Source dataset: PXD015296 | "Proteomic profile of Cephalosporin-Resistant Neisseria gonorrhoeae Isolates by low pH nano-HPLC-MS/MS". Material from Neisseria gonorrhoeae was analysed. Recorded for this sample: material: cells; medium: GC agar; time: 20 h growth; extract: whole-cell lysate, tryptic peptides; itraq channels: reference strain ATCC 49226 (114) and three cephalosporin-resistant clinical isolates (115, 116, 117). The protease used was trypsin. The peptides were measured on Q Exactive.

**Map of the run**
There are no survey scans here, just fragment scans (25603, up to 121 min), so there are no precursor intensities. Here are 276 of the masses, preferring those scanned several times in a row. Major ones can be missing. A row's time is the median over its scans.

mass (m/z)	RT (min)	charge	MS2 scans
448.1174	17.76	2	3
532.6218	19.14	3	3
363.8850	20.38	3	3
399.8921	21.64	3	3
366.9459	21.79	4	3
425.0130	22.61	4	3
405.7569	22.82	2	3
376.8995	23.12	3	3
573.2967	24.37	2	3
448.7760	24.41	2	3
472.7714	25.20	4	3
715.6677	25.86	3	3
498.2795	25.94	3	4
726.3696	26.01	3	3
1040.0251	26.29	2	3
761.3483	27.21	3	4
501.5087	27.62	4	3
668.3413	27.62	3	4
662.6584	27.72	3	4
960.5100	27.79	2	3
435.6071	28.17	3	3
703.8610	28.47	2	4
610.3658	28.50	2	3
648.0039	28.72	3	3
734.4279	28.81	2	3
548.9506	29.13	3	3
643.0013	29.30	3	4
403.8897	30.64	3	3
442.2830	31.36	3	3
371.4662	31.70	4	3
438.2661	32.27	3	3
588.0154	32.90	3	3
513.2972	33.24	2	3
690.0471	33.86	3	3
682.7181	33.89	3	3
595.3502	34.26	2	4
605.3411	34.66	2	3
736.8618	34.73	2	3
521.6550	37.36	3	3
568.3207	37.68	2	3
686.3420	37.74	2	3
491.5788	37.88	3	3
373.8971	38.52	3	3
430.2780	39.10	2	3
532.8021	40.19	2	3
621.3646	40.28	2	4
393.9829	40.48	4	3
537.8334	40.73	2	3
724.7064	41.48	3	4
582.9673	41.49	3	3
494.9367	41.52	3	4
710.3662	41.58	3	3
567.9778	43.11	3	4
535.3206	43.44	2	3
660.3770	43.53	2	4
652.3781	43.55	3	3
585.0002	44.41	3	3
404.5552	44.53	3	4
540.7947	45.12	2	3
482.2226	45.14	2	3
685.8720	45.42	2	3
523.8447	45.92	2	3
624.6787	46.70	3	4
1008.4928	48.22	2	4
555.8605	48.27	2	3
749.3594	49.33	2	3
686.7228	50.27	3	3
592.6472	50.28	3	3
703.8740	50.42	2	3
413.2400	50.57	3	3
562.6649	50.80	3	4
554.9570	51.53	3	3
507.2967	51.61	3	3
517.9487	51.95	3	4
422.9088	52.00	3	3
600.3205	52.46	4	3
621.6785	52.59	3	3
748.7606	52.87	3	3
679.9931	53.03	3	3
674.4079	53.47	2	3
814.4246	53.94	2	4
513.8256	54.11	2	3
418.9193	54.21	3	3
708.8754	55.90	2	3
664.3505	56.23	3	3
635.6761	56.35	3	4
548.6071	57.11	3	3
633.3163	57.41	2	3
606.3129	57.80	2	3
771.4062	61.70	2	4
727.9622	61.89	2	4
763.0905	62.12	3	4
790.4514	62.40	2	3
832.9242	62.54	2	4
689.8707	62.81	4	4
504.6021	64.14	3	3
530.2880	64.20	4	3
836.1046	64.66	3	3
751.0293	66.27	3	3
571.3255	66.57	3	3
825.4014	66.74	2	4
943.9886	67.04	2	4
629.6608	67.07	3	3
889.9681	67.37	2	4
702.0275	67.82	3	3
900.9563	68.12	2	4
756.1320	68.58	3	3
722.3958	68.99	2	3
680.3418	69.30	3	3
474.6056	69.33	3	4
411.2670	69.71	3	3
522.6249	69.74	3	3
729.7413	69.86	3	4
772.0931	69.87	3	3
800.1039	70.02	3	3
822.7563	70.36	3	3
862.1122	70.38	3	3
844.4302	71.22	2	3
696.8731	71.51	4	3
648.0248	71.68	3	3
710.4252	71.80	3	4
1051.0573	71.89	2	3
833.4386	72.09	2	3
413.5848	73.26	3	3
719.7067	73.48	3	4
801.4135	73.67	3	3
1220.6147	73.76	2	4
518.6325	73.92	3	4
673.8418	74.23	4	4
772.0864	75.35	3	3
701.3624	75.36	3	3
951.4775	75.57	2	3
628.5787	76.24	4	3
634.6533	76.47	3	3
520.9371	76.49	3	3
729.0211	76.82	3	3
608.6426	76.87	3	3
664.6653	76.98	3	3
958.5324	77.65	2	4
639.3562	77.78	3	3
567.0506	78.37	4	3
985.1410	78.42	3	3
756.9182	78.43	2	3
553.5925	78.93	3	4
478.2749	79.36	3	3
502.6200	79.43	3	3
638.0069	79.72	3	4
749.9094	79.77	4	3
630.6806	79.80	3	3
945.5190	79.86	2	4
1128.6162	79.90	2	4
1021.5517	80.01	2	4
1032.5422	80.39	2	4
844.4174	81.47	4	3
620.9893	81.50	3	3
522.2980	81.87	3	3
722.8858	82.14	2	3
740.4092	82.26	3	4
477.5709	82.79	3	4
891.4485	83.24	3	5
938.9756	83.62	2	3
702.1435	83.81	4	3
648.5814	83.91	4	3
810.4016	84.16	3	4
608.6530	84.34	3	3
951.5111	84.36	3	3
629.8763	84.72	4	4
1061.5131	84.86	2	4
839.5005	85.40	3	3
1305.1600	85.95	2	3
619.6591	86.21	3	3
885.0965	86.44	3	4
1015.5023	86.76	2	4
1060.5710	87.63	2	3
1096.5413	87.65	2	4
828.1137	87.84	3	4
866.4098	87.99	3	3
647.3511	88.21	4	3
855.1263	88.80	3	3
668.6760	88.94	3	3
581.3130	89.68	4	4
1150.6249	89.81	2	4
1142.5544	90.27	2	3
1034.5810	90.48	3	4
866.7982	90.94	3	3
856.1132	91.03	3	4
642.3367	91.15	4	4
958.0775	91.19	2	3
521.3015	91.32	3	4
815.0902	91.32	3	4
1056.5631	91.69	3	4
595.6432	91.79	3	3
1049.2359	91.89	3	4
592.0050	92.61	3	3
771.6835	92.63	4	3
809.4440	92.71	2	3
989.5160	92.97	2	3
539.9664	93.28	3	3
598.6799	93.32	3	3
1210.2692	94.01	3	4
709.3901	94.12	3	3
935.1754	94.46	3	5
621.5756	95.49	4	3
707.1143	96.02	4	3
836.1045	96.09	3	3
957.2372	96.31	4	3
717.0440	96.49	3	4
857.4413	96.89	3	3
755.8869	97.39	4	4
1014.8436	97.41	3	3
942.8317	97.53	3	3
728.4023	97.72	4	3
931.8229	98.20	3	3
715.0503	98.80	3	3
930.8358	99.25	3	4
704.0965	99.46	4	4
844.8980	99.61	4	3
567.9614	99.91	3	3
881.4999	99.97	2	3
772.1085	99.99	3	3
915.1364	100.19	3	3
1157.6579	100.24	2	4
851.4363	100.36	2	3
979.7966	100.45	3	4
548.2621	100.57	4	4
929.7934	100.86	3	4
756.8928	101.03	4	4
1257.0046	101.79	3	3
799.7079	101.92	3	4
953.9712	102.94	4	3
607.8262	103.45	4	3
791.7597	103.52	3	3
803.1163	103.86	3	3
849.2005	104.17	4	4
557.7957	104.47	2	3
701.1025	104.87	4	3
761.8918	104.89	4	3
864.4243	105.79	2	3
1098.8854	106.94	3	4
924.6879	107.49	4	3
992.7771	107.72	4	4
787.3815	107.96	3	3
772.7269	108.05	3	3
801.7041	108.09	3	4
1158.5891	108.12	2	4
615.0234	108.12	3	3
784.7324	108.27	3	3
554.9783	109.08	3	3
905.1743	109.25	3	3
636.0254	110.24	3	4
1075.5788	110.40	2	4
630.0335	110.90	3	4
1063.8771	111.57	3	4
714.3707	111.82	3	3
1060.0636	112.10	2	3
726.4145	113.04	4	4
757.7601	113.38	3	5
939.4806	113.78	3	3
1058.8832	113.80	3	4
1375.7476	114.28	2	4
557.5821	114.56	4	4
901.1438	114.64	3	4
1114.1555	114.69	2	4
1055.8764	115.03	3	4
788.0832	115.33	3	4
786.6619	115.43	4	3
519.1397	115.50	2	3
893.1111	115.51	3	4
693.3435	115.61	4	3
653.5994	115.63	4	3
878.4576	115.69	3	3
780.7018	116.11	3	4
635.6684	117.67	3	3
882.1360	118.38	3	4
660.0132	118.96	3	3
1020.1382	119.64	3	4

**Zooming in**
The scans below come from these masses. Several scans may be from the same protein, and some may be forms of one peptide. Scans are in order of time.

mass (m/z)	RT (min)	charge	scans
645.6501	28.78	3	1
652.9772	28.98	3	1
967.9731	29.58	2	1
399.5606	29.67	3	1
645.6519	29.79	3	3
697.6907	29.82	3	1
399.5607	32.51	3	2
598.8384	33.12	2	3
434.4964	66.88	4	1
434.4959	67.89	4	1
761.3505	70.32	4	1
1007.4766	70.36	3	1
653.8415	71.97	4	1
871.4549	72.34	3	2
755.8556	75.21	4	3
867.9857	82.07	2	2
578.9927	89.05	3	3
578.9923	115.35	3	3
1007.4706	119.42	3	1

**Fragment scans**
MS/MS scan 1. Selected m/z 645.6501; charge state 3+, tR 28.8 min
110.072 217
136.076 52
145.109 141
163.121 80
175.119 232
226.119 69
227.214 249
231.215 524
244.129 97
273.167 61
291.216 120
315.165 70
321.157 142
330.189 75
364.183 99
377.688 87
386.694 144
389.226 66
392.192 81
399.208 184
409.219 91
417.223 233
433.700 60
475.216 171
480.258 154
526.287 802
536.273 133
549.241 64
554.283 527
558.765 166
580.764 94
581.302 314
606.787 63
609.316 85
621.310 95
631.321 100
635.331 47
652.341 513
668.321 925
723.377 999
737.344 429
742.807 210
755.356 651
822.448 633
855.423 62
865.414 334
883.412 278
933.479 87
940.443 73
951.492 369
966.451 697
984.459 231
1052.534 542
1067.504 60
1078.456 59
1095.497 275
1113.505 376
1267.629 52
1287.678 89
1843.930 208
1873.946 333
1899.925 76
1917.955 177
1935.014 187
Peak labels: y(1) +R 175.12; y(3) +AY 409.22; y(4) +A 480.26; y(5) +T 581.30; y(6) +A 652.34; y(7) +A 723.38; y(8) +V 822.45; y(9) +E 951.49; y(10) +T 1052.53; y(12) +SQ 1267.63; b(2) +(itraq4)-AN 330.19; b(3) +S 417.22; b(4) +H 554.28; b(5) +N 668.32; b(6) +S 755.36; b(7) +Q 883.41; b(8) +T 984.46; b(9) +E 1113.51; b(10)++ +V 606.79; y(2)-NH3 321.16; y(3)-NH3 392.19; y(9)-H2O 933.48; b(3)-H2O 399.21; b(4)-H2O 536.27; b(6)-H2O 737.34; b(7)-H2O 865.41; b(7)-NH3++ 433.70; b(8)-H2O 966.45; b(9)-H2O 1095.50; a(3) 389.23; a(4) 526.29; a(7) 855.42; internal AAT-H2O 226.12; internal AAT 244.13; internal AATA 315.17; imm(H) 110.07; imm(Y) 136.08; whole tag 145.11
Proposed sequence: (itraq4)-ANSHNSQTEVAATAAYR
ID confidence: almost certain
From: Major outer membrane protein P.IB (porB, P18195)

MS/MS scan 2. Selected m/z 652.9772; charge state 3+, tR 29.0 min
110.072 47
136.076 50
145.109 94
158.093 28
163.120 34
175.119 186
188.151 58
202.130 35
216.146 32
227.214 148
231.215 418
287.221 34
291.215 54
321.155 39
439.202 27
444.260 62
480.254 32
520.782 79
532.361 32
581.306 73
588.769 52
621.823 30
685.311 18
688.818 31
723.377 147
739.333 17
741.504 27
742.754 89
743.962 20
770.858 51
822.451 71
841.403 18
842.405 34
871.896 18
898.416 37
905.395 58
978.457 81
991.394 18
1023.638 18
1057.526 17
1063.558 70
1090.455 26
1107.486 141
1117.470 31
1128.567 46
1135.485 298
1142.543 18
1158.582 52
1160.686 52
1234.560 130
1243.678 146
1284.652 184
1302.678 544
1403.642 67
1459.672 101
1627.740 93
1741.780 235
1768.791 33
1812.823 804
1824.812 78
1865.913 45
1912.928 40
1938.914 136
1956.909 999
Relative to scan 1, this peptide measures about 21.98 Da heavier. Shared peaks include scan 1's y(1), y(4), y(5), y(7) and y(8). Shifted by that mass: that scan's b(9) to 1135.49.
Peak labels: y(1) +R 175.12; y(4) +AAY 480.25; y(5) +T 581.31; y(7) +AA 723.38; y(8) +V 822.45; y(13) 1403.64; y(14)++ +H 770.86; y(15) +S 1627.74; y(16) +N 1741.78; b(1) +(itraq4)-A 216.15; b(9) 1135.49; b(10) +V 1234.56; b(12)++ +AA 688.82; b(13)++ +T 739.33; y(1)-NH3 158.09; y(2)-NH3 321.16; b(9)-H2O 1117.47; b(13)-H2O 1459.67; a(1) 188.15; a(9) 1107.49; imm(H) 110.07; imm(Y) 136.08; whole tag 145.11
Proposed sequence: (itraq4)-ANSHNSQTEVAATAAYR with a sodium ion in place of a proton (+21.982 Da); the site is not settled
ID confidence: highly likely
From: Major outer membrane protein P.IB (porB, P18195)

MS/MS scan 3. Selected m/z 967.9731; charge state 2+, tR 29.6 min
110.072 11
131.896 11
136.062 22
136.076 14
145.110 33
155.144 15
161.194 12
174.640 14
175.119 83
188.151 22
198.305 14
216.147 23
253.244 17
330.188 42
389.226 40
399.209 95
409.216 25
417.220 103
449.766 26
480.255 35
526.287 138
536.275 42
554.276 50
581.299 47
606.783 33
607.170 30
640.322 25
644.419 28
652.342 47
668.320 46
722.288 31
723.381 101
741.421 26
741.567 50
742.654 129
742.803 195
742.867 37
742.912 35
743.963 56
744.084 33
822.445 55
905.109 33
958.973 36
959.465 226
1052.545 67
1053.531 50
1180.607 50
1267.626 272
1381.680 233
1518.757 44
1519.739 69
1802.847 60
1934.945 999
The same neutral mass as scan 1, at another charge. Recurring here: that scan's y(3), y(4), y(5), y(6), y(7), y(8), y(10) and y(12).
Peak labels: y(1) +R 175.12; y(3) +AY 409.22; y(4) +A 480.26; y(5) +T 581.30; y(6) +A 652.34; y(7) +A 723.38; y(8) +V 822.45; y(10) +TE 1052.55; y(11) +Q 1180.61; y(12) +S 1267.63; y(13) +N 1381.68; y(14) +H 1518.76; b(1) +(itraq4)-A 216.15; b(2) +N 330.19; b(3) +S 417.22; b(4) +H 554.28; b(5) +N 668.32; b(10)++ 606.78; b(3)-H2O 399.21; b(4)-H2O 536.28; a(1) 188.15; a(3) 389.23; a(4) 526.29; a(5) 640.32; parent-H2O++ 958.97; parent-NH3++ 959.47; parent 1934.95; imm(H) 110.07; imm(Y) 136.08; whole tag 145.11
Proposed sequence: (itraq4)-ANSHNSQTEVAATAAYR
ID confidence: almost certain
From: Major outer membrane protein P.IB (porB, P18195)

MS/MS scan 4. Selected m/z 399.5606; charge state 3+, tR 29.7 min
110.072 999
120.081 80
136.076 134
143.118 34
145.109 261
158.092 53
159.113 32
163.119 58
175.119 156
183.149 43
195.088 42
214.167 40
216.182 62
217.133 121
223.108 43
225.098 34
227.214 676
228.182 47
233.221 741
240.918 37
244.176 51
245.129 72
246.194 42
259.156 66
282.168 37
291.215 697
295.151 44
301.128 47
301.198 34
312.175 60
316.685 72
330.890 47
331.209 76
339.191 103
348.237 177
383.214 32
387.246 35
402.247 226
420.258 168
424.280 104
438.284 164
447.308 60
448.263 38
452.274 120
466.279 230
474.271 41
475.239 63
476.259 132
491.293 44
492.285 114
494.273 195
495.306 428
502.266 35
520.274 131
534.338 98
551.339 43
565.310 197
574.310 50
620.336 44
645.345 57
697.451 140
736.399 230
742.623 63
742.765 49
Peak labels: y(1) +K(itraq4) 291.22; y(2) +F 438.28; y(3) +G 495.31; y(4)++ +H 316.69; b(1) +(itraq4)-V 244.18; b(2) +S 331.21; b(3) +Y 494.27; b(4) +A 565.31; b(3)-H2O 476.26; a(1) 216.18; a(3) 466.28; internal HG 195.09; imm(H) 110.07; imm(F) 120.08; imm(Y) 136.08; whole tag 145.11
Proposed sequence: (itraq4)-VSYAHGFK(itraq4)
ID confidence: almost certain
From: Major outer membrane protein P.IB (porB, P18195) (or a close relative)
Another precursor seems to contribute: (itraq4)-HGIVAVYHR, charge 3, m/z 399.23; its peaks: y(1) 175.12; b(2) 339.19; b(3) 452.27; y(3) 475.24; b(4) 551.34; y(4) 574.31; y(5) 645.35

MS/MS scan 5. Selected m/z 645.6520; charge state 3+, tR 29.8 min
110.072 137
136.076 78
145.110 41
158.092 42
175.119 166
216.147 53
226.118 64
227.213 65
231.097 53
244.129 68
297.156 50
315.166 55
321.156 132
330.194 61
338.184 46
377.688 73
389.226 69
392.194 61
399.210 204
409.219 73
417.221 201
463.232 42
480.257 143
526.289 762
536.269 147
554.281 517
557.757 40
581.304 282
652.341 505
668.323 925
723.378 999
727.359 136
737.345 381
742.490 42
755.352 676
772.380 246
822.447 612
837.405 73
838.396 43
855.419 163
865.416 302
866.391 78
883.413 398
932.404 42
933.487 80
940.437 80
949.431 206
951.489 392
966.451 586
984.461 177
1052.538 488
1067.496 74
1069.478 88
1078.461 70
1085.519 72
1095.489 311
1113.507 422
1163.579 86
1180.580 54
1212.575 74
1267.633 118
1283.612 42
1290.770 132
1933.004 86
Same neutral mass as scan 3, in a different charge state and at about the same time. Recurring here: scan 3's y(3), y(4), y(5), y(6), y(7), y(8), y(10) and y(12).
Peak labels: y(1) +R 175.12; y(2) +Y 338.18; y(3) +A 409.22; y(4) +A 480.26; y(5) +T 581.30; y(6) +A 652.34; y(7) +A 723.38; y(8) +V 822.45; y(9) +E 951.49; y(10) +T 1052.54; y(12) +SQ 1267.63; b(1) +(itraq4)-A 216.15; b(3) +NS 417.22; b(4) +H 554.28; b(5) +N 668.32; b(6) +S 755.35; b(7) +Q 883.41; b(8) +T 984.46; b(9) +E 1113.51; b(10) +V 1212.58; b(11) +A 1283.61; y(1)-NH3 158.09; y(2)-NH3 321.16; y(3)-NH3 392.19; y(4)-NH3 463.23; y(9)-H2O 933.49; y(11)-NH3 1163.58; b(3)-H2O 399.21; b(4)-H2O 536.27; b(6)-H2O 737.35; b(7)-NH3 866.39; b(8)-H2O 966.45; b(9)-H2O 1095.49; a(3) 389.23; a(4) 526.29; a(6) 727.36; a(7) 855.42; internal AAT-H2O 226.12; internal TE 231.10; internal AAT 244.13; internal AATA 315.17; imm(H) 110.07; imm(Y) 136.08; whole tag 145.11
Proposed sequence: (itraq4)-ANSHNSQTEVAATAAYR
ID confidence: almost certain
From: Major outer membrane protein P.IB (porB, P18195)

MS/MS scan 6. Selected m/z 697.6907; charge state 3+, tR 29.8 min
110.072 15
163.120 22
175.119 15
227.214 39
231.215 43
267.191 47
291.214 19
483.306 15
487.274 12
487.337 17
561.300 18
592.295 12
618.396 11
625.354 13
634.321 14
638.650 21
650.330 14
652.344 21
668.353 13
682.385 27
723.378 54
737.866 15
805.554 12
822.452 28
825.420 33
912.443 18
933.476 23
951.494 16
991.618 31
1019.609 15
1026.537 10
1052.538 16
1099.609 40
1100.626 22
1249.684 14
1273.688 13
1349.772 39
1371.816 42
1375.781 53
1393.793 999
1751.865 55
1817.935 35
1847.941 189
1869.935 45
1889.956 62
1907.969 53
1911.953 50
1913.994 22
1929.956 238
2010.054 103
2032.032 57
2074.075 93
Relative to scan 5, the neutral mass is about 156.12 Da heavier. The peaks in common include that scan's y(1), y(6), y(7), y(8), y(9) and y(10).
Peak labels: y(1) +R 175.12; y(6) 652.34; y(7) +A 723.38; y(8) +V 822.45; y(9) +E 951.49; y(10) +T 1052.54; y(12)++ +SQ 634.32; y(9)-H2O 933.48; imm(H) 110.07
Proposed sequence: (itraq4)-RANSHNSQTEVAATAAYR
ID confidence: highly likely
From: Major outer membrane protein P.IB (porB, P18195)

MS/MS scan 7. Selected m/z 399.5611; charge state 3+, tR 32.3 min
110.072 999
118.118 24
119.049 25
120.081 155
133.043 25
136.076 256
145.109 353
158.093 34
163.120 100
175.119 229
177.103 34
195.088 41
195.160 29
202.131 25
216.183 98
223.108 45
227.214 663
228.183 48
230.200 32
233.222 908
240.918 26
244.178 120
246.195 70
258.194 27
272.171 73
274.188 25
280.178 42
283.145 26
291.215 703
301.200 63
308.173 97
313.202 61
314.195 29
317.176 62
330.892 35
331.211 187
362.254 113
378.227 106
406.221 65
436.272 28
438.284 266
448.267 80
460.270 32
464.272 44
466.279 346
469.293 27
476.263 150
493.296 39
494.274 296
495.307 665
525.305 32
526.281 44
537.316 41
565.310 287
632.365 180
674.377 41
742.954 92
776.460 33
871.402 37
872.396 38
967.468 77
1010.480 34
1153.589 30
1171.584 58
The same precursor as scan 4, but 3 min later. Shared peaks include scan 4's b(1), b(2), b(3), b(4), y(1), y(2) and y(3).
Peak labels: y(1) +K(itraq4) 291.22; y(2) +F 438.28; y(3) +G 495.31; y(4) +H 632.37; b(1) +(itraq4)-V 244.18; b(2) +S 331.21; b(3) +Y 494.27; b(4) +A 565.31; y(1)-NH3 274.19; y(4)-NH3++ 308.17; b(2)-H2O 313.20; b(3)-H2O 476.26; a(1) 216.18; a(3) 466.28; a(4) 537.32; internal HG 195.09; imm(H) 110.07; imm(F) 120.08; imm(Y) 136.08; whole tag 145.11
Proposed sequence: (itraq4)-VSYAHGFK(itraq4)
ID confidence: almost certain
From: Major outer membrane protein P.IB (porB, P18195) (or a close relative)

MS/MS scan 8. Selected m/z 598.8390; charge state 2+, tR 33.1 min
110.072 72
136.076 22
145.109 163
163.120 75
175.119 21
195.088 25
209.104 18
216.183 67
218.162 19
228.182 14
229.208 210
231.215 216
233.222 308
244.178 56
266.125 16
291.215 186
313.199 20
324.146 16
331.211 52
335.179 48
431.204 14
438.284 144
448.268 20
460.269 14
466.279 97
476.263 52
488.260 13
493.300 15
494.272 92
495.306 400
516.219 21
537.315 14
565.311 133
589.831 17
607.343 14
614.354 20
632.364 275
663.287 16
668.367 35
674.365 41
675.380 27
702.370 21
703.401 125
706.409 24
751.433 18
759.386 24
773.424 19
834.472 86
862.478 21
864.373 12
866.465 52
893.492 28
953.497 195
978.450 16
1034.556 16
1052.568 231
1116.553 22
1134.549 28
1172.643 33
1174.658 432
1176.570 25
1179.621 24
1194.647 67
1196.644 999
The same neutral mass as scan 7, at another charge. Recurring here: that scan's b(1), b(2), b(3), b(4), y(1), y(2), y(3) and y(4).
Peak labels: y(1) +K(itraq4) 291.22; y(2) +F 438.28; y(3) +G 495.31; y(4) +H 632.36; y(5) +A 703.40; y(6) +Y 866.47; y(7) +S 953.50; b(1) +(itraq4)-V 244.18; b(2) +S 331.21; b(3) +Y 494.27; b(4) +A 565.31; b(5) +H 702.37; b(6) +G 759.39; y(4)-H2O 614.35; b(2)-H2O 313.20; b(3)-H2O 476.26; a(1) 216.18; a(3) 466.28; a(4) 537.32; parent-H2O++ 589.83; internal AHG 266.13; imm(H) 110.07; imm(Y) 136.08; whole tag 145.11
Proposed sequence: (itraq4)-VSYAHGFK(itraq4)
ID confidence: almost certain
From: Major outer membrane protein P.IB (porB, P18195) (or a close relative)

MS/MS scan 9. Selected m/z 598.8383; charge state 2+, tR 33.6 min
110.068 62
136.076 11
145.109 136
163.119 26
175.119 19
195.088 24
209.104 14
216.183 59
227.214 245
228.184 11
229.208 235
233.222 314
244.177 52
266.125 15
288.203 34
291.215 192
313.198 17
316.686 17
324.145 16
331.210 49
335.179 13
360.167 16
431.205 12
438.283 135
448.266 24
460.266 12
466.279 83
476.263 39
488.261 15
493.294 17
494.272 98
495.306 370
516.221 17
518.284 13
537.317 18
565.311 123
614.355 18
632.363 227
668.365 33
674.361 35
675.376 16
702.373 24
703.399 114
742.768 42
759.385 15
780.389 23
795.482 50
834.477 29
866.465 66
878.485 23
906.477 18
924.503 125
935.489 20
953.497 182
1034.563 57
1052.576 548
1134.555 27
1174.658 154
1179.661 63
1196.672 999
Same neutral mass as scan 7, in a different charge state. Recurring here: that scan's b(1), b(2), b(3), b(4), y(1), y(2), y(3) and y(4).
Peak labels: y(1) +K(itraq4) 291.22; y(2) +F 438.28; y(3) +G 495.31; y(4) +H 632.36; y(4)++ 316.69; y(5) +A 703.40; y(6) +Y 866.47; y(7) +S 953.50; b(1) +(itraq4)-V 244.18; b(2) +S 331.21; b(3) +Y 494.27; b(4) +A 565.31; b(5) +H 702.37; b(6) +G 759.39; y(4)-H2O 614.36; y(7)-H2O 935.49; b(2)-H2O 313.20; b(3)-H2O 476.26; a(1) 216.18; a(3) 466.28; a(4) 537.32; parent 1196.67; internal AHG 266.13; imm(Y) 136.08; whole tag 145.11
Proposed sequence: (itraq4)-VSYAHGFK(itraq4)
ID confidence: almost certain
From: Major outer membrane protein P.IB (porB, P18195) (or a close relative)

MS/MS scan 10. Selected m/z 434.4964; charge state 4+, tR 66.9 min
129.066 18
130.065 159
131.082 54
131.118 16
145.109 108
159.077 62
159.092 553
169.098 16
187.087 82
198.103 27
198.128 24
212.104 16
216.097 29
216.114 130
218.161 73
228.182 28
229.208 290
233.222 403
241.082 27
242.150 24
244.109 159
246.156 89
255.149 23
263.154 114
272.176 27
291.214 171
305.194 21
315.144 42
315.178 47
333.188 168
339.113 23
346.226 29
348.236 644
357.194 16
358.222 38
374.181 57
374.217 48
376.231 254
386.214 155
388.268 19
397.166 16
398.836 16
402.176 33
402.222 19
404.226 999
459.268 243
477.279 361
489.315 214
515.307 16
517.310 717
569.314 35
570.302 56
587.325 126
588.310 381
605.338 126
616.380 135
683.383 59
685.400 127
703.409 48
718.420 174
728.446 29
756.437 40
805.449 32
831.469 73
Peak labels: y(1) +K(itraq4) 291.21; y(2) +G 348.24; y(3) +E 477.28; y(4) +Q 605.34; y(5) +L 718.42; b(1) +(itraq4)-T 246.16; b(2) +S 333.19; b(3) +A 404.23; b(4) +L 517.31; b(5) +V 616.38; b(6) +S 703.41; b(8) +AG 831.47; y(3)-H2O 459.27; y(4)-H2O 587.33; y(4)-NH3 588.31; b(2)-H2O 315.18; b(3)-H2O 386.21; b(6)-H2O 685.40; b(7)-H2O 756.44; a(1) 218.16; a(2) 305.19; a(3) 376.23; a(4) 489.32; internal AG 129.07; internal SA-CO 131.08; internal SA 159.08; internal SAG 216.10; internal GW-CO 216.11; internal LQ 242.15; internal GW 244.11; internal AGW 315.14; internal GWL 357.19; internal SAGW 402.18; imm(W) 159.09; whole tag 145.11
Proposed sequence: (itraq4)-TSALVSAGWLQEGK(itraq4)
ID confidence: almost certain
From: Major outer membrane protein P.IB (porB, P18195)

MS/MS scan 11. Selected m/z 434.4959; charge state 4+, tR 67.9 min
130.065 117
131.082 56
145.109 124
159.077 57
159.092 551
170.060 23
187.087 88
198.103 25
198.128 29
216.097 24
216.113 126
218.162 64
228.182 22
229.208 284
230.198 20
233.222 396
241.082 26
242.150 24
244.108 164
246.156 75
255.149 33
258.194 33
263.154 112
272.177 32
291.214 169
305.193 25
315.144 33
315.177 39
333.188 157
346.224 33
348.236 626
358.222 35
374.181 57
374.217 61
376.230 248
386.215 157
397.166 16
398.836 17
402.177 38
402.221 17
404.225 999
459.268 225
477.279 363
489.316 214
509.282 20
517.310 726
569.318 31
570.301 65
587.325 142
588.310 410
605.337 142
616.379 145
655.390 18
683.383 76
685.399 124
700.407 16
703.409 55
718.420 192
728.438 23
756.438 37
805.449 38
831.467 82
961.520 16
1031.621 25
Same precursor as scan 10. The peaks in common include that scan's b(5), b(6), b(8), y(1), y(2), y(3), y(4) and y(5).
Peak labels: y(1) +K(itraq4) 291.21; y(2) +G 348.24; y(3) +E 477.28; y(4) +Q 605.34; y(5) +L 718.42; y(7) +GW 961.52; b(1) +(itraq4)-T 246.16; b(2) +S 333.19; b(3) +A 404.23; b(4) +L 517.31; b(5) +V 616.38; b(6) +S 703.41; b(8) +AG 831.47; y(3)-H2O 459.27; y(4)-H2O 587.33; y(4)-NH3 588.31; y(5)-H2O 700.41; b(2)-H2O 315.18; b(3)-H2O 386.22; b(6)-H2O 685.40; b(7)-H2O 756.44; a(1) 218.16; a(2) 305.19; a(3) 376.23; a(4) 489.32; internal SA-CO 131.08; internal SA 159.08; internal SAG 216.10; internal GW-CO 216.11; internal LQ 242.15; internal GW 244.11; internal AGW 315.14; internal SAGW 402.18; imm(W) 159.09; whole tag 145.11
Proposed sequence: (itraq4)-TSALVSAGWLQEGK(itraq4)
ID confidence: almost certain
From: Major outer membrane protein P.IB (porB, P18195)

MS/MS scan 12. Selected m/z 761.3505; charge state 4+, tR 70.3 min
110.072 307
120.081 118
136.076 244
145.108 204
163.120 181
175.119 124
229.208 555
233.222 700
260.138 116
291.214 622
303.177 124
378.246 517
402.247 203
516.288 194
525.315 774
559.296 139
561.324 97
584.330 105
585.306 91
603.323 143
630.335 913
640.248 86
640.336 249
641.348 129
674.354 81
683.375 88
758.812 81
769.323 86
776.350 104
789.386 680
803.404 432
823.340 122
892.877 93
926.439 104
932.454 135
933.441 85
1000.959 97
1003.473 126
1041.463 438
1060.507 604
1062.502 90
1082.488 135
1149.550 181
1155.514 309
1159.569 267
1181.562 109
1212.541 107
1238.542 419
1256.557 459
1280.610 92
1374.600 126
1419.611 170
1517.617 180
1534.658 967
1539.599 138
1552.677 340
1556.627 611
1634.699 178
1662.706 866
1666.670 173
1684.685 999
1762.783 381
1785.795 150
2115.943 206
Peak labels: nothing assigned
Proposed sequence: no peptide assigned

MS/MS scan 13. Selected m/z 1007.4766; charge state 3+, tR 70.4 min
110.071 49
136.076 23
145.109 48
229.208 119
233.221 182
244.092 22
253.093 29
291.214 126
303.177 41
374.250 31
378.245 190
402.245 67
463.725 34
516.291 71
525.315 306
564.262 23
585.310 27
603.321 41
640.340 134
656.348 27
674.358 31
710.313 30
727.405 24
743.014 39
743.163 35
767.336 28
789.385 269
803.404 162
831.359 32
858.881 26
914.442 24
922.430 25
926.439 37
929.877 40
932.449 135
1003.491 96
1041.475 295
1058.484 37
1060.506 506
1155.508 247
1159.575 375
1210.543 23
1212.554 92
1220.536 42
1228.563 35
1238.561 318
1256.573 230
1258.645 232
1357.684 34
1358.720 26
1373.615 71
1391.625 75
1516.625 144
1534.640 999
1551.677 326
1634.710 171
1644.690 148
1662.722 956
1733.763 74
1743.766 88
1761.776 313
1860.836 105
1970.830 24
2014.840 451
Peak labels: y(1) +K(itraq4) 291.21; y(2) +S 378.25; y(3) +F 525.32; y(4) +D 640.34; y(5) +Y 803.40; y(6) +E 932.45; y(7) +A 1003.49; y(8) +G 1060.51; y(9) +V 1159.58; y(10) +V 1258.65; b(2) +(itraq4)-GT 303.18; b(3) +V 402.25; b(4) +N 516.29; b(5) +S 603.32; b(6) +A 674.36; b(7) +D 789.39; b(8) +H 926.44; b(8)++ 463.73; b(9) +D 1041.48; b(10) +N 1155.51; b(11) +T 1256.57; b(12)++ +Y 710.31; b(13) +D 1534.64; b(14) +Q 1662.72; b(15) +V 1761.78; b(16) +V 1860.84; y(6)-H2O 914.44; b(5)-H2O 585.31; b(6)-H2O 656.35; b(11)-H2O 1238.56; b(13)-H2O 1516.63; b(14)-H2O 1644.69; b(15)-H2O 1743.77; a(3) 374.25; a(11) 1228.56; a(14) 1634.71; internal DQ 244.09; internal DH 253.09; imm(H) 110.07; imm(Y) 136.08; whole tag 145.11
Proposed sequence: (itraq4)-GTVNSADHDNTYDQVVVGAEYDFSK(itraq4) as its M+1 isotope
ID confidence: highly likely
From: Porin IB (V5U6S7)

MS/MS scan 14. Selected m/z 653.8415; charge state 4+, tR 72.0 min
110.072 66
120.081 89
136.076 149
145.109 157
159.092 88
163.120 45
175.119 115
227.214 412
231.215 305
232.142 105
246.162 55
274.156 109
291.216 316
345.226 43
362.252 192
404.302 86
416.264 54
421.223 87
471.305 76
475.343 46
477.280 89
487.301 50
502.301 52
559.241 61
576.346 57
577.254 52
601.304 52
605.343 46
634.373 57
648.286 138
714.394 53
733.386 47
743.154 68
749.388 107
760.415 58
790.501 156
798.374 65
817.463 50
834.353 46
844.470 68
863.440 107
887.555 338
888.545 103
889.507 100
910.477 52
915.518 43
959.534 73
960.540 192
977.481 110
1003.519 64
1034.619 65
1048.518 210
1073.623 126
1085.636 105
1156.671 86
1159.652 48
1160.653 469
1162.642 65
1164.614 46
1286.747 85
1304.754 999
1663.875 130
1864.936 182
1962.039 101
Peak labels: y(1) +K(itraq4) 291.22; y(2) +A 362.25; y(3) +D 477.28; y(4) +Q 605.34; b(4) 471.31; b(5) +Y 634.37; b(6) +D 749.39; b(7) +N 863.44; b(8) +N 977.48; b(9) +A 1048.52; y(2)-NH3 345.23; imm(Y) 136.08; whole tag 145.11
Proposed sequence: (itraq4)-LVGGYDNNALYASVAVQQQDAK(itraq4)
ID confidence: more likely than not
Could also be: (itraq4)-LVGGYDNNALYASVVAQQQDAK(itraq4) [less likely]; (itraq4)-LVGGYDNNALYVSVAAQQQDAK(itraq4) [less likely]
More than one sequence is compatible with the scan.

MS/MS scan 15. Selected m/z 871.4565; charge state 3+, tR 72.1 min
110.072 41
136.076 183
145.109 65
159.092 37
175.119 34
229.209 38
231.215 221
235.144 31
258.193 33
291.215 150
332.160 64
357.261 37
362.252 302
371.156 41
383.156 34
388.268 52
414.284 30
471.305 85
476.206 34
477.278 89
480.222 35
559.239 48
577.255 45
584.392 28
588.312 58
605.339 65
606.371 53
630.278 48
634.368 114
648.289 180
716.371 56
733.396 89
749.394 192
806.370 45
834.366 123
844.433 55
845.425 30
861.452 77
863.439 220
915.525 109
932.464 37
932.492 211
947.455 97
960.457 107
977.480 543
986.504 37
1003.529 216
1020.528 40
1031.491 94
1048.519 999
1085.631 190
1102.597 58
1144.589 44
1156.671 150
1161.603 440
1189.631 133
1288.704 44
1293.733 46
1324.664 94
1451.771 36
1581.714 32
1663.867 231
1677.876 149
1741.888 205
Peak labels: y(1) +K(itraq4) 291.22; y(2) +A 362.25; y(3) +D 477.28; y(4) +Q 605.34; y(5) +Q 733.40; y(6) +Q 861.45; y(7) +A 932.49; y(8) +A 1003.53; y(9) +V 1102.60; y(10) +S 1189.63; y(11) +V 1288.70; y(12) +Y 1451.77; b(1) +(itraq4)-L 258.19; b(2) +V 357.26; b(3) +G 414.28; b(4) +G 471.31; b(5) +Y 634.37; b(6) +D 749.39; b(7) +N 863.44; b(8) +N 977.48; b(9) +A 1048.52; b(10) +L 1161.60; b(11) +Y 1324.66; y(4)-NH3 588.31; y(5)-NH3 716.37; y(6)-NH3 844.43; y(8)-NH3 986.50; b(7)-H2O 845.43; b(8)-NH3 960.46; b(9)-NH3 1031.49; a(5) 606.37; a(9) 1020.53; imm(Y) 136.08; whole tag 145.11
Proposed sequence: (itraq4)-LVGGYDNNALYVSVAAQQQDAK(itraq4)
ID confidence: almost certain
From: Major outer membrane protein P.IB (porB, P18195)
Another precursor seems to contribute: (itraq4)-GC(cam)NTAWIPGTDHAGIATQIVVER, charge 3, m/z 870.78; its peaks: y(1) 175.12; b(3) 476.21; b(4) 577.26; b(5) 648.29; b(6) 834.37; y(8) 915.53; b(7) 947.46; y(10) 1085.63; y(11) 1156.67; y(12) 1293.73; y(16) 1663.87

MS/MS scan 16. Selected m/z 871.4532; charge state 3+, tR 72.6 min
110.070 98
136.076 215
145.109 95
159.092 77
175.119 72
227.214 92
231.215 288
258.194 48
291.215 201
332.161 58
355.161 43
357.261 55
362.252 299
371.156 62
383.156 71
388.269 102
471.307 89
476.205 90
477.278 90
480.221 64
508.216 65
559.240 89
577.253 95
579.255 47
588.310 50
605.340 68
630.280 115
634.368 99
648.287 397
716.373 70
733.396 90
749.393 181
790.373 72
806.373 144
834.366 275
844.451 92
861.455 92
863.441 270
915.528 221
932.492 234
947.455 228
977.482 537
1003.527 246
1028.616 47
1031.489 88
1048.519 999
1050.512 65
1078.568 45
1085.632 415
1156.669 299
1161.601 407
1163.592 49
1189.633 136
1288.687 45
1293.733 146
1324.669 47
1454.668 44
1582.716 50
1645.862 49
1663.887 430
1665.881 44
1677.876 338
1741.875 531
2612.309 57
The same precursor as scan 15. Shared peaks include that scan's y(3), y(4), y(5), y(6), y(7), y(8), y(10) and y(11).
Peak labels: y(1) +K(itraq4) 291.22; y(2) +A 362.25; y(3) +D 477.28; y(4) +Q 605.34; y(5) +Q 733.40; y(6) +Q 861.46; y(7) +A 932.49; y(8) +A 1003.53; y(10) +SV 1189.63; y(11) +V 1288.69; b(1) +(itraq4)-L 258.19; b(2) +V 357.26; b(4) +GG 471.31; b(5) +Y 634.37; b(6) +D 749.39; b(7) +N 863.44; b(8) +N 977.48; b(9) +A 1048.52; b(10) +L 1161.60; b(11) +Y 1324.67; y(4)-NH3 588.31; y(5)-NH3 716.37; b(9)-NH3 1031.49; imm(Y) 136.08; whole tag 145.11
Proposed sequence: (itraq4)-LVGGYDNNALYVSVAAQQQDAK(itraq4)
ID confidence: almost certain
From: Major outer membrane protein P.IB (porB, P18195)

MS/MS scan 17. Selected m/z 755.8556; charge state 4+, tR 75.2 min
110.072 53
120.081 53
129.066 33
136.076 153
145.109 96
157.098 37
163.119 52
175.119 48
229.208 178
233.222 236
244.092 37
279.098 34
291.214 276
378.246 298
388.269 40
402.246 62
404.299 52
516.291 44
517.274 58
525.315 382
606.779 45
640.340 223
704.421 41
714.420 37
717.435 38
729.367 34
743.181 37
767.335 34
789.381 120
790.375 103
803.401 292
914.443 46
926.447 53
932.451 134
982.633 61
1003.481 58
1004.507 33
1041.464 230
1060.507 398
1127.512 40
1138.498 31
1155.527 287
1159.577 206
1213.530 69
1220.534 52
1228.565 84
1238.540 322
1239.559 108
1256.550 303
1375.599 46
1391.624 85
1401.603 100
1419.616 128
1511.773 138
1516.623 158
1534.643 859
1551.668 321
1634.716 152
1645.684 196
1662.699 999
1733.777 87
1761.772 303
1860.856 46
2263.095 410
Peak labels: y(1) +K(itraq4) 291.21; y(2) +S 378.25; y(3) +F 525.32; y(4) +D 640.34; y(5) +Y 803.40; y(6) +E 932.45; y(7) +A 1003.48; y(8) +G 1060.51; y(9) +V 1159.58; b(3) +(itraq4)-GTV 402.25; b(4) +N 516.29; b(7) +SAD 789.38; b(8) +H 926.45; b(9) +D 1041.46; b(10) +N 1155.53; b(11) +T 1256.55; b(12) +Y 1419.62; b(13) +D 1534.64; b(14) +Q 1662.70; b(15) +V 1761.77; b(16) +V 1860.86; y(6)-H2O 914.44; b(10)-NH3 1138.50; b(11)-H2O 1238.54; b(11)-NH3 1239.56; b(12)-H2O 1401.60; b(13)-H2O 1516.62; b(14)-NH3 1645.68; a(10) 1127.51; a(11) 1228.57; a(12) 1391.62; a(14) 1634.72; a(15) 1733.78; internal GA 129.07; internal VG 157.10; internal DQ 244.09; internal YD 279.10; imm(H) 110.07; imm(F) 120.08; imm(Y) 136.08; whole tag 145.11
Proposed sequence: (itraq4)-GTVNSADHDNTYDQVVVGAEYDFSK(itraq4) as its M+1 isotope
ID confidence: about even
Could also be: (itraq4)-GTVDSANHDNTYDQVVVGAEYDFSK(itraq4) as its M+1 isotope [less likely]
More than one sequence is compatible with the scan.
From: Porin IB (V5U6S7), if the peptide is right

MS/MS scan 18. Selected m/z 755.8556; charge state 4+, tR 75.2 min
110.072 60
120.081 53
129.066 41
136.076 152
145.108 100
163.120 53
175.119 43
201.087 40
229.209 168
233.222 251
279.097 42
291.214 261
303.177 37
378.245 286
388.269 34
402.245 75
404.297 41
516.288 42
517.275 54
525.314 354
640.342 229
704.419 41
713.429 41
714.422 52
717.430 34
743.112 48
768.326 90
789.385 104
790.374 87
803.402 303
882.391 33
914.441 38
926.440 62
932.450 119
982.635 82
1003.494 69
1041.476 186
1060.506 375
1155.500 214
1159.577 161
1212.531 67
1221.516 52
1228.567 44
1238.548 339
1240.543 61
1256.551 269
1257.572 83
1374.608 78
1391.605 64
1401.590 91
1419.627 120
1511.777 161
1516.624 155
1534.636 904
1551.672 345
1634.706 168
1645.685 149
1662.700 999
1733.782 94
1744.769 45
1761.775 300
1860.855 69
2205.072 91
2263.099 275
Peak labels: y(1) +K(itraq4) 291.21; y(2) +S 378.25; y(3) +F 525.31; y(4) +D 640.34; y(5) +Y 803.40; y(6) +E 932.45; y(7) +A 1003.49; y(8) +G 1060.51; y(9) +V 1159.58; b(2) +(itraq4)-GT 303.18; b(3) +V 402.25; b(4) +N 516.29; b(7) +SAD 789.39; b(8) +H 926.44; b(9) +D 1041.48; b(10) +N 1155.50; b(11) +T 1256.55; b(12) +Y 1419.63; b(13) +D 1534.64; b(14) +Q 1662.70; b(15) +V 1761.78; b(16) +V 1860.86; y(6)-H2O 914.44; b(11)-H2O 1238.55; b(12)-H2O 1401.59; b(13)-H2O 1516.62; b(14)-NH3 1645.69; b(15)-NH3 1744.77; a(11) 1228.57; a(14) 1634.71; a(15) 1733.78; internal GA 129.07; internal AE 201.09; internal YD 279.10; imm(H) 110.07; imm(F) 120.08; imm(Y) 136.08; whole tag 145.11
Proposed sequence: (itraq4)-GTVNSADHDNTYDQVVVGAEYDFSK(itraq4) as its M+1 isotope
ID confidence: about even
Could also be: (itraq4)-GTVDSANHDNTYDQVVVGAEYDFSK(itraq4) as its M+1 isotope [less likely]
More than one sequence is compatible with the scan.
From: Porin IB (V5U6S7), if the peptide is right

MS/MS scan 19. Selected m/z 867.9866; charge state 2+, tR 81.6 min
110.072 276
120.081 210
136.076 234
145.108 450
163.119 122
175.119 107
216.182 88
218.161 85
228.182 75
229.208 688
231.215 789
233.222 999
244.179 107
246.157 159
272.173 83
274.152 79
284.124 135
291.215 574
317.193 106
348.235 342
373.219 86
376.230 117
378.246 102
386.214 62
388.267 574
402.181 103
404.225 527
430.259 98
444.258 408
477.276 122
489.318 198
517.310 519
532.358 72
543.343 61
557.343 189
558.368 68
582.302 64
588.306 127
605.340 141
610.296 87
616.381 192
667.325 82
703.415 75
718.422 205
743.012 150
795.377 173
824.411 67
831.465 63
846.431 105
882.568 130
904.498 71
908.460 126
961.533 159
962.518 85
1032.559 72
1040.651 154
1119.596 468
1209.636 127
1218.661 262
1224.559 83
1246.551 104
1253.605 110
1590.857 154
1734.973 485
Same neutral mass as scan 10, at another charge, but 15 min later. The peaks in common include that scan's b(5), b(6), b(8), y(1), y(2), y(3), y(4) and y(5).
Peak labels: y(1) +K(itraq4) 291.22; y(2) +G 348.24; y(3) +E 477.28; y(4) +Q 605.34; y(5) +L 718.42; y(6) +W 904.50; y(7) +G 961.53; y(8) +A 1032.56; y(9) +S 1119.60; y(10) +V 1218.66; b(1) +(itraq4)-T 246.16; b(3) +SA 404.23; b(4) +L 517.31; b(5) +V 616.38; b(6) +S 703.42; b(8) +AG 831.47; y(4)-NH3 588.31; b(3)-H2O 386.21; a(1) 218.16; a(3) 376.23; a(4) 489.32; parent 1734.97; whole tag 145.11
Proposed sequence: (itraq4)-TSALVSAGWLQEGK(itraq4)
ID confidence: almost certain
From: Major outer membrane protein P.IB (porB, P18195)

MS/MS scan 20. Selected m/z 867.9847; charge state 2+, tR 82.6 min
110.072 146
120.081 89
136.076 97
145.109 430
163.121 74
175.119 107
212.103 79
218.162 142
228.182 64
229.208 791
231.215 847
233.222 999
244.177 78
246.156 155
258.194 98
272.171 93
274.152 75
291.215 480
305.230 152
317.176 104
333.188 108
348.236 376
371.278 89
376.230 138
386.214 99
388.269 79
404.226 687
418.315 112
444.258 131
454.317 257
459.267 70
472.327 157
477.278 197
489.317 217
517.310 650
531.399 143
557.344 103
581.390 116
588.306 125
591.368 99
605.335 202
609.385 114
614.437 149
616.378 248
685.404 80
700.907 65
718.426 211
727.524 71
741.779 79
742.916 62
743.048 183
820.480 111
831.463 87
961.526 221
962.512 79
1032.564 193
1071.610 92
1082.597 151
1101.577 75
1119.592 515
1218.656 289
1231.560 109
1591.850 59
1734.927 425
The same neutral mass as scan 11, in a different charge state, but 15 min later. Recurring here: scan 11's b(5), b(8), y(1), y(2), y(3), y(4), y(5) and y(7).
Peak labels: y(1) +K(itraq4) 291.22; y(2) +G 348.24; y(3) +E 477.28; y(4) +Q 605.34; y(5) +L 718.43; y(7) +GW 961.53; y(8) +A 1032.56; y(9) +S 1119.59; y(10) +V 1218.66; b(1) +(itraq4)-T 246.16; b(2) +S 333.19; b(3) +A 404.23; b(4) +L 517.31; b(5) +V 616.38; b(8) +SAG 831.46; y(3)-H2O 459.27; y(4)-NH3 588.31; y(9)-H2O 1101.58; b(3)-H2O 386.21; b(6)-H2O 685.40; a(1) 218.16; a(3) 376.23; a(4) 489.32; whole tag 145.11
Proposed sequence: (itraq4)-TSALVSAGWLQEGK(itraq4)
ID confidence: almost certain
From: Major outer membrane protein P.IB (porB, P18195)

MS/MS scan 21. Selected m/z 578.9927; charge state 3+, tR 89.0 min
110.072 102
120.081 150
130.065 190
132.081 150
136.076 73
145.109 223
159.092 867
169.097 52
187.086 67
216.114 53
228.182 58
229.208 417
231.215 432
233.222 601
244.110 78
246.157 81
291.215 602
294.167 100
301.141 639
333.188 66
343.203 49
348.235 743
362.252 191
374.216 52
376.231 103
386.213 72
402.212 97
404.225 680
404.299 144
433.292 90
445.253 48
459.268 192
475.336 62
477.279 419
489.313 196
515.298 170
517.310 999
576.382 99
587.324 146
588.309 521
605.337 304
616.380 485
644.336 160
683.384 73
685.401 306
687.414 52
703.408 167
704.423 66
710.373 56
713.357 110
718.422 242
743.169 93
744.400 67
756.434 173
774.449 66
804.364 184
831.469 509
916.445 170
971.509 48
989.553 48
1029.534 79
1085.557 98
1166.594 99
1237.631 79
The same neutral mass as scan 10, in a different charge state, but 22 min later. Shared peaks include that scan's b(5), b(6), b(8), y(1), y(2), y(3), y(4) and y(5).
Peak labels: y(1) +K(itraq4) 291.22; y(2) +G 348.24; y(3) +E 477.28; y(4) +Q 605.34; y(5) +L 718.42; b(1) +(itraq4)-T 246.16; b(2) +S 333.19; b(3) +A 404.23; b(4) +L 517.31; b(5) +V 616.38; b(6) +S 703.41; b(7) +A 774.45; b(8) +G 831.47; y(3)-H2O 459.27; y(4)-H2O 587.32; y(4)-NH3 588.31; y(4)-H2O++ 294.17; b(3)-H2O 386.21; b(6)-H2O 685.40; b(7)-H2O 756.43; a(3) 376.23; a(4) 489.31; internal GW-CO 216.11; internal GW 244.11; imm(W) 159.09; whole tag 145.11
Proposed sequence: (itraq4)-TSALVSAGWLQEGK(itraq4)
ID confidence: almost certain
From: Major outer membrane protein P.IB (porB, P18195)

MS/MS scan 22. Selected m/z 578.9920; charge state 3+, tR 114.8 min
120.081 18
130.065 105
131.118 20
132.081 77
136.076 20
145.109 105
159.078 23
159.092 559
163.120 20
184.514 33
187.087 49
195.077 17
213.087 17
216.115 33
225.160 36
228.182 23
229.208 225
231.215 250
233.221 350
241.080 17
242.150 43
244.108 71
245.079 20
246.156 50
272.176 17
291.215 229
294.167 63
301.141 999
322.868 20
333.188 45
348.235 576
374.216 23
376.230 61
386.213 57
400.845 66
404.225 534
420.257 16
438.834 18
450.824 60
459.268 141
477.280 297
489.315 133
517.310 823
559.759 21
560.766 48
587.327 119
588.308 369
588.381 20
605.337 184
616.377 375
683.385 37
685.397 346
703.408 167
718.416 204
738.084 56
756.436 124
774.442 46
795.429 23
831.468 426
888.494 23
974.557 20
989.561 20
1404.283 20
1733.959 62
The same neutral mass as scan 11, in a different charge state, but 47 min later. Recurring here: scan 11's b(5), b(6), b(8), y(1), y(2), y(3), y(4) and y(5).
Peak labels: y(1) +K(itraq4) 291.22; y(2) +G 348.24; y(3) +E 477.28; y(4) +Q 605.34; y(5) +L 718.42; b(1) +(itraq4)-T 246.16; b(2) +S 333.19; b(3) +A 404.23; b(4) +L 517.31; b(5) +V 616.38; b(6) +S 703.41; b(7) +A 774.44; b(8) +G 831.47; y(3)-H2O 459.27; y(4)-H2O 587.33; y(4)-NH3 588.31; y(4)-H2O++ 294.17; b(3)-H2O 386.21; b(6)-H2O 685.40; b(7)-H2O 756.44; a(3) 376.23; a(4) 489.32; a(5) 588.38; internal SA 159.08; internal GW-CO 216.12; internal LQ 242.15; internal GW 244.11; imm(W) 159.09; whole tag 145.11
Proposed sequence: (itraq4)-TSALVSAGWLQEGK(itraq4)
ID confidence: almost certain
From: Major outer membrane protein P.IB (porB, P18195)

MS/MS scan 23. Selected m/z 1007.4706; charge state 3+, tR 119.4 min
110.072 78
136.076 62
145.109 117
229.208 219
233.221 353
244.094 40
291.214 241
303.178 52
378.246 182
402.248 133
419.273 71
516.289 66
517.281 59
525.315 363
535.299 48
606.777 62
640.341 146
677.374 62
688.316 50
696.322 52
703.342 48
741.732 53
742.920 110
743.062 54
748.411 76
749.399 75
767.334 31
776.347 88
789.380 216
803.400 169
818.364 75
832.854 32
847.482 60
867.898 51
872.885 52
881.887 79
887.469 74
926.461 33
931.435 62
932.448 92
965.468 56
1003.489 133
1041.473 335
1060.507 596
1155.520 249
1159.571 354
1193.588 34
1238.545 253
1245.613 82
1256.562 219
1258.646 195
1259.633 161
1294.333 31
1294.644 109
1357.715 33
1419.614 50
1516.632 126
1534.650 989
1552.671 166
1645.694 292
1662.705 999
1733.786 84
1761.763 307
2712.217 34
Peak labels: y(1) +K(itraq4) 291.21; y(2) +S 378.25; y(3) +F 525.32; y(4) +D 640.34; y(5) +Y 803.40; y(6) +E 932.45; y(7) +A 1003.49; y(8) +G 1060.51; y(9) +V 1159.57; y(10) +V 1258.65; y(11) +V 1357.72; b(2) +(itraq4)-GT 303.18; b(3) +V 402.25; b(4) +N 516.29; b(7) +SAD 789.38; b(9) +HD 1041.47; b(10) +N 1155.52; b(11) +T 1256.56; b(12) +Y 1419.61; b(13) +D 1534.65; b(14) +Q 1662.71; b(15) +V 1761.76; b(11)-H2O 1238.55; b(13)-H2O 1516.63; b(14)-NH3 1645.69; b(15)-NH3++ 872.89; a(15) 1733.79; internal DQ 244.09; imm(H) 110.07; imm(Y) 136.08; whole tag 145.11
Proposed sequence: (itraq4)-GTVNSADHDNTYDQVVVGAEYDFSK(itraq4) as its M+1 isotope
ID confidence: more likely than not
Could also be: (itraq4)-GTVDSANHDNTYDQVVVGAEYDFSK(itraq4) as its M+1 isotope [less likely]
More than one sequence is compatible with the scan.
From: Porin IB (V5U6S7), if the peptide is right

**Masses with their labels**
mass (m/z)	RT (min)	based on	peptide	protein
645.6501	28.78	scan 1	(itraq4)-ANSHNSQTEVAATAAYR	porB
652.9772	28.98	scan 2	(itraq4)-ANSHNSQTEVAATAAYR and a sodium ion in place of a proton (+21.982 Da), position not fixed by the fragments	porB
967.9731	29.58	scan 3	(itraq4)-ANSHNSQTEVAATAAYR	porB
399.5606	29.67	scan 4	(itraq4)-VSYAHGFK(itraq4)	porB (or a close relative)
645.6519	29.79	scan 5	(itraq4)-ANSHNSQTEVAATAAYR	porB
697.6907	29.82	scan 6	(itraq4)-RANSHNSQTEVAATAAYR	porB
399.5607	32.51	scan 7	(itraq4)-VSYAHGFK(itraq4)	porB (or a close relative)
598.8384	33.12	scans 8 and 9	(itraq4)-VSYAHGFK(itraq4)	porB (or a close relative)
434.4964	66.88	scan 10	(itraq4)-TSALVSAGWLQEGK(itraq4)	porB
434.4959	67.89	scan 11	(itraq4)-TSALVSAGWLQEGK(itraq4)	porB
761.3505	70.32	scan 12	unknown	-
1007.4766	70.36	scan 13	(itraq4)-GTVNSADHDNTYDQVVVGAEYDFSK(itraq4) as its M+1 isotope	Porin IB (V5U6S7)
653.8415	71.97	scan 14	(itraq4)-LVGGYDNNALYASVAVQQQDAK(itraq4) (uncertain)	-
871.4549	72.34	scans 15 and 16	(itraq4)-LVGGYDNNALYVSVAAQQQDAK(itraq4)	porB
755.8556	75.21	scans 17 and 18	(itraq4)-GTVNSADHDNTYDQVVVGAEYDFSK(itraq4) as its M+1 isotope (uncertain)	Porin IB (V5U6S7), if the peptide is right
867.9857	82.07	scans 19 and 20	(itraq4)-TSALVSAGWLQEGK(itraq4)	porB
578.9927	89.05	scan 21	(itraq4)-TSALVSAGWLQEGK(itraq4)	porB
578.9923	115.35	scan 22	(itraq4)-TSALVSAGWLQEGK(itraq4)	porB
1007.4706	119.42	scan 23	(itraq4)-GTVNSADHDNTYDQVVVGAEYDFSK(itraq4) as its M+1 isotope (uncertain)	Porin IB (V5U6S7), if the peptide is right

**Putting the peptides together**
- Scans 1, 2, 3, 4, 5, 6, 7, 8, 9, 10, 11, 15, 16, 19, 20, 21 and 22: 5 peptides of Major outer membrane protein P.IB (porB, P18195). These scans cover residues 231-252, 258-275, 283-290 and 317-330 of its 348 residues. 1 of the peptides could also come from a close relative.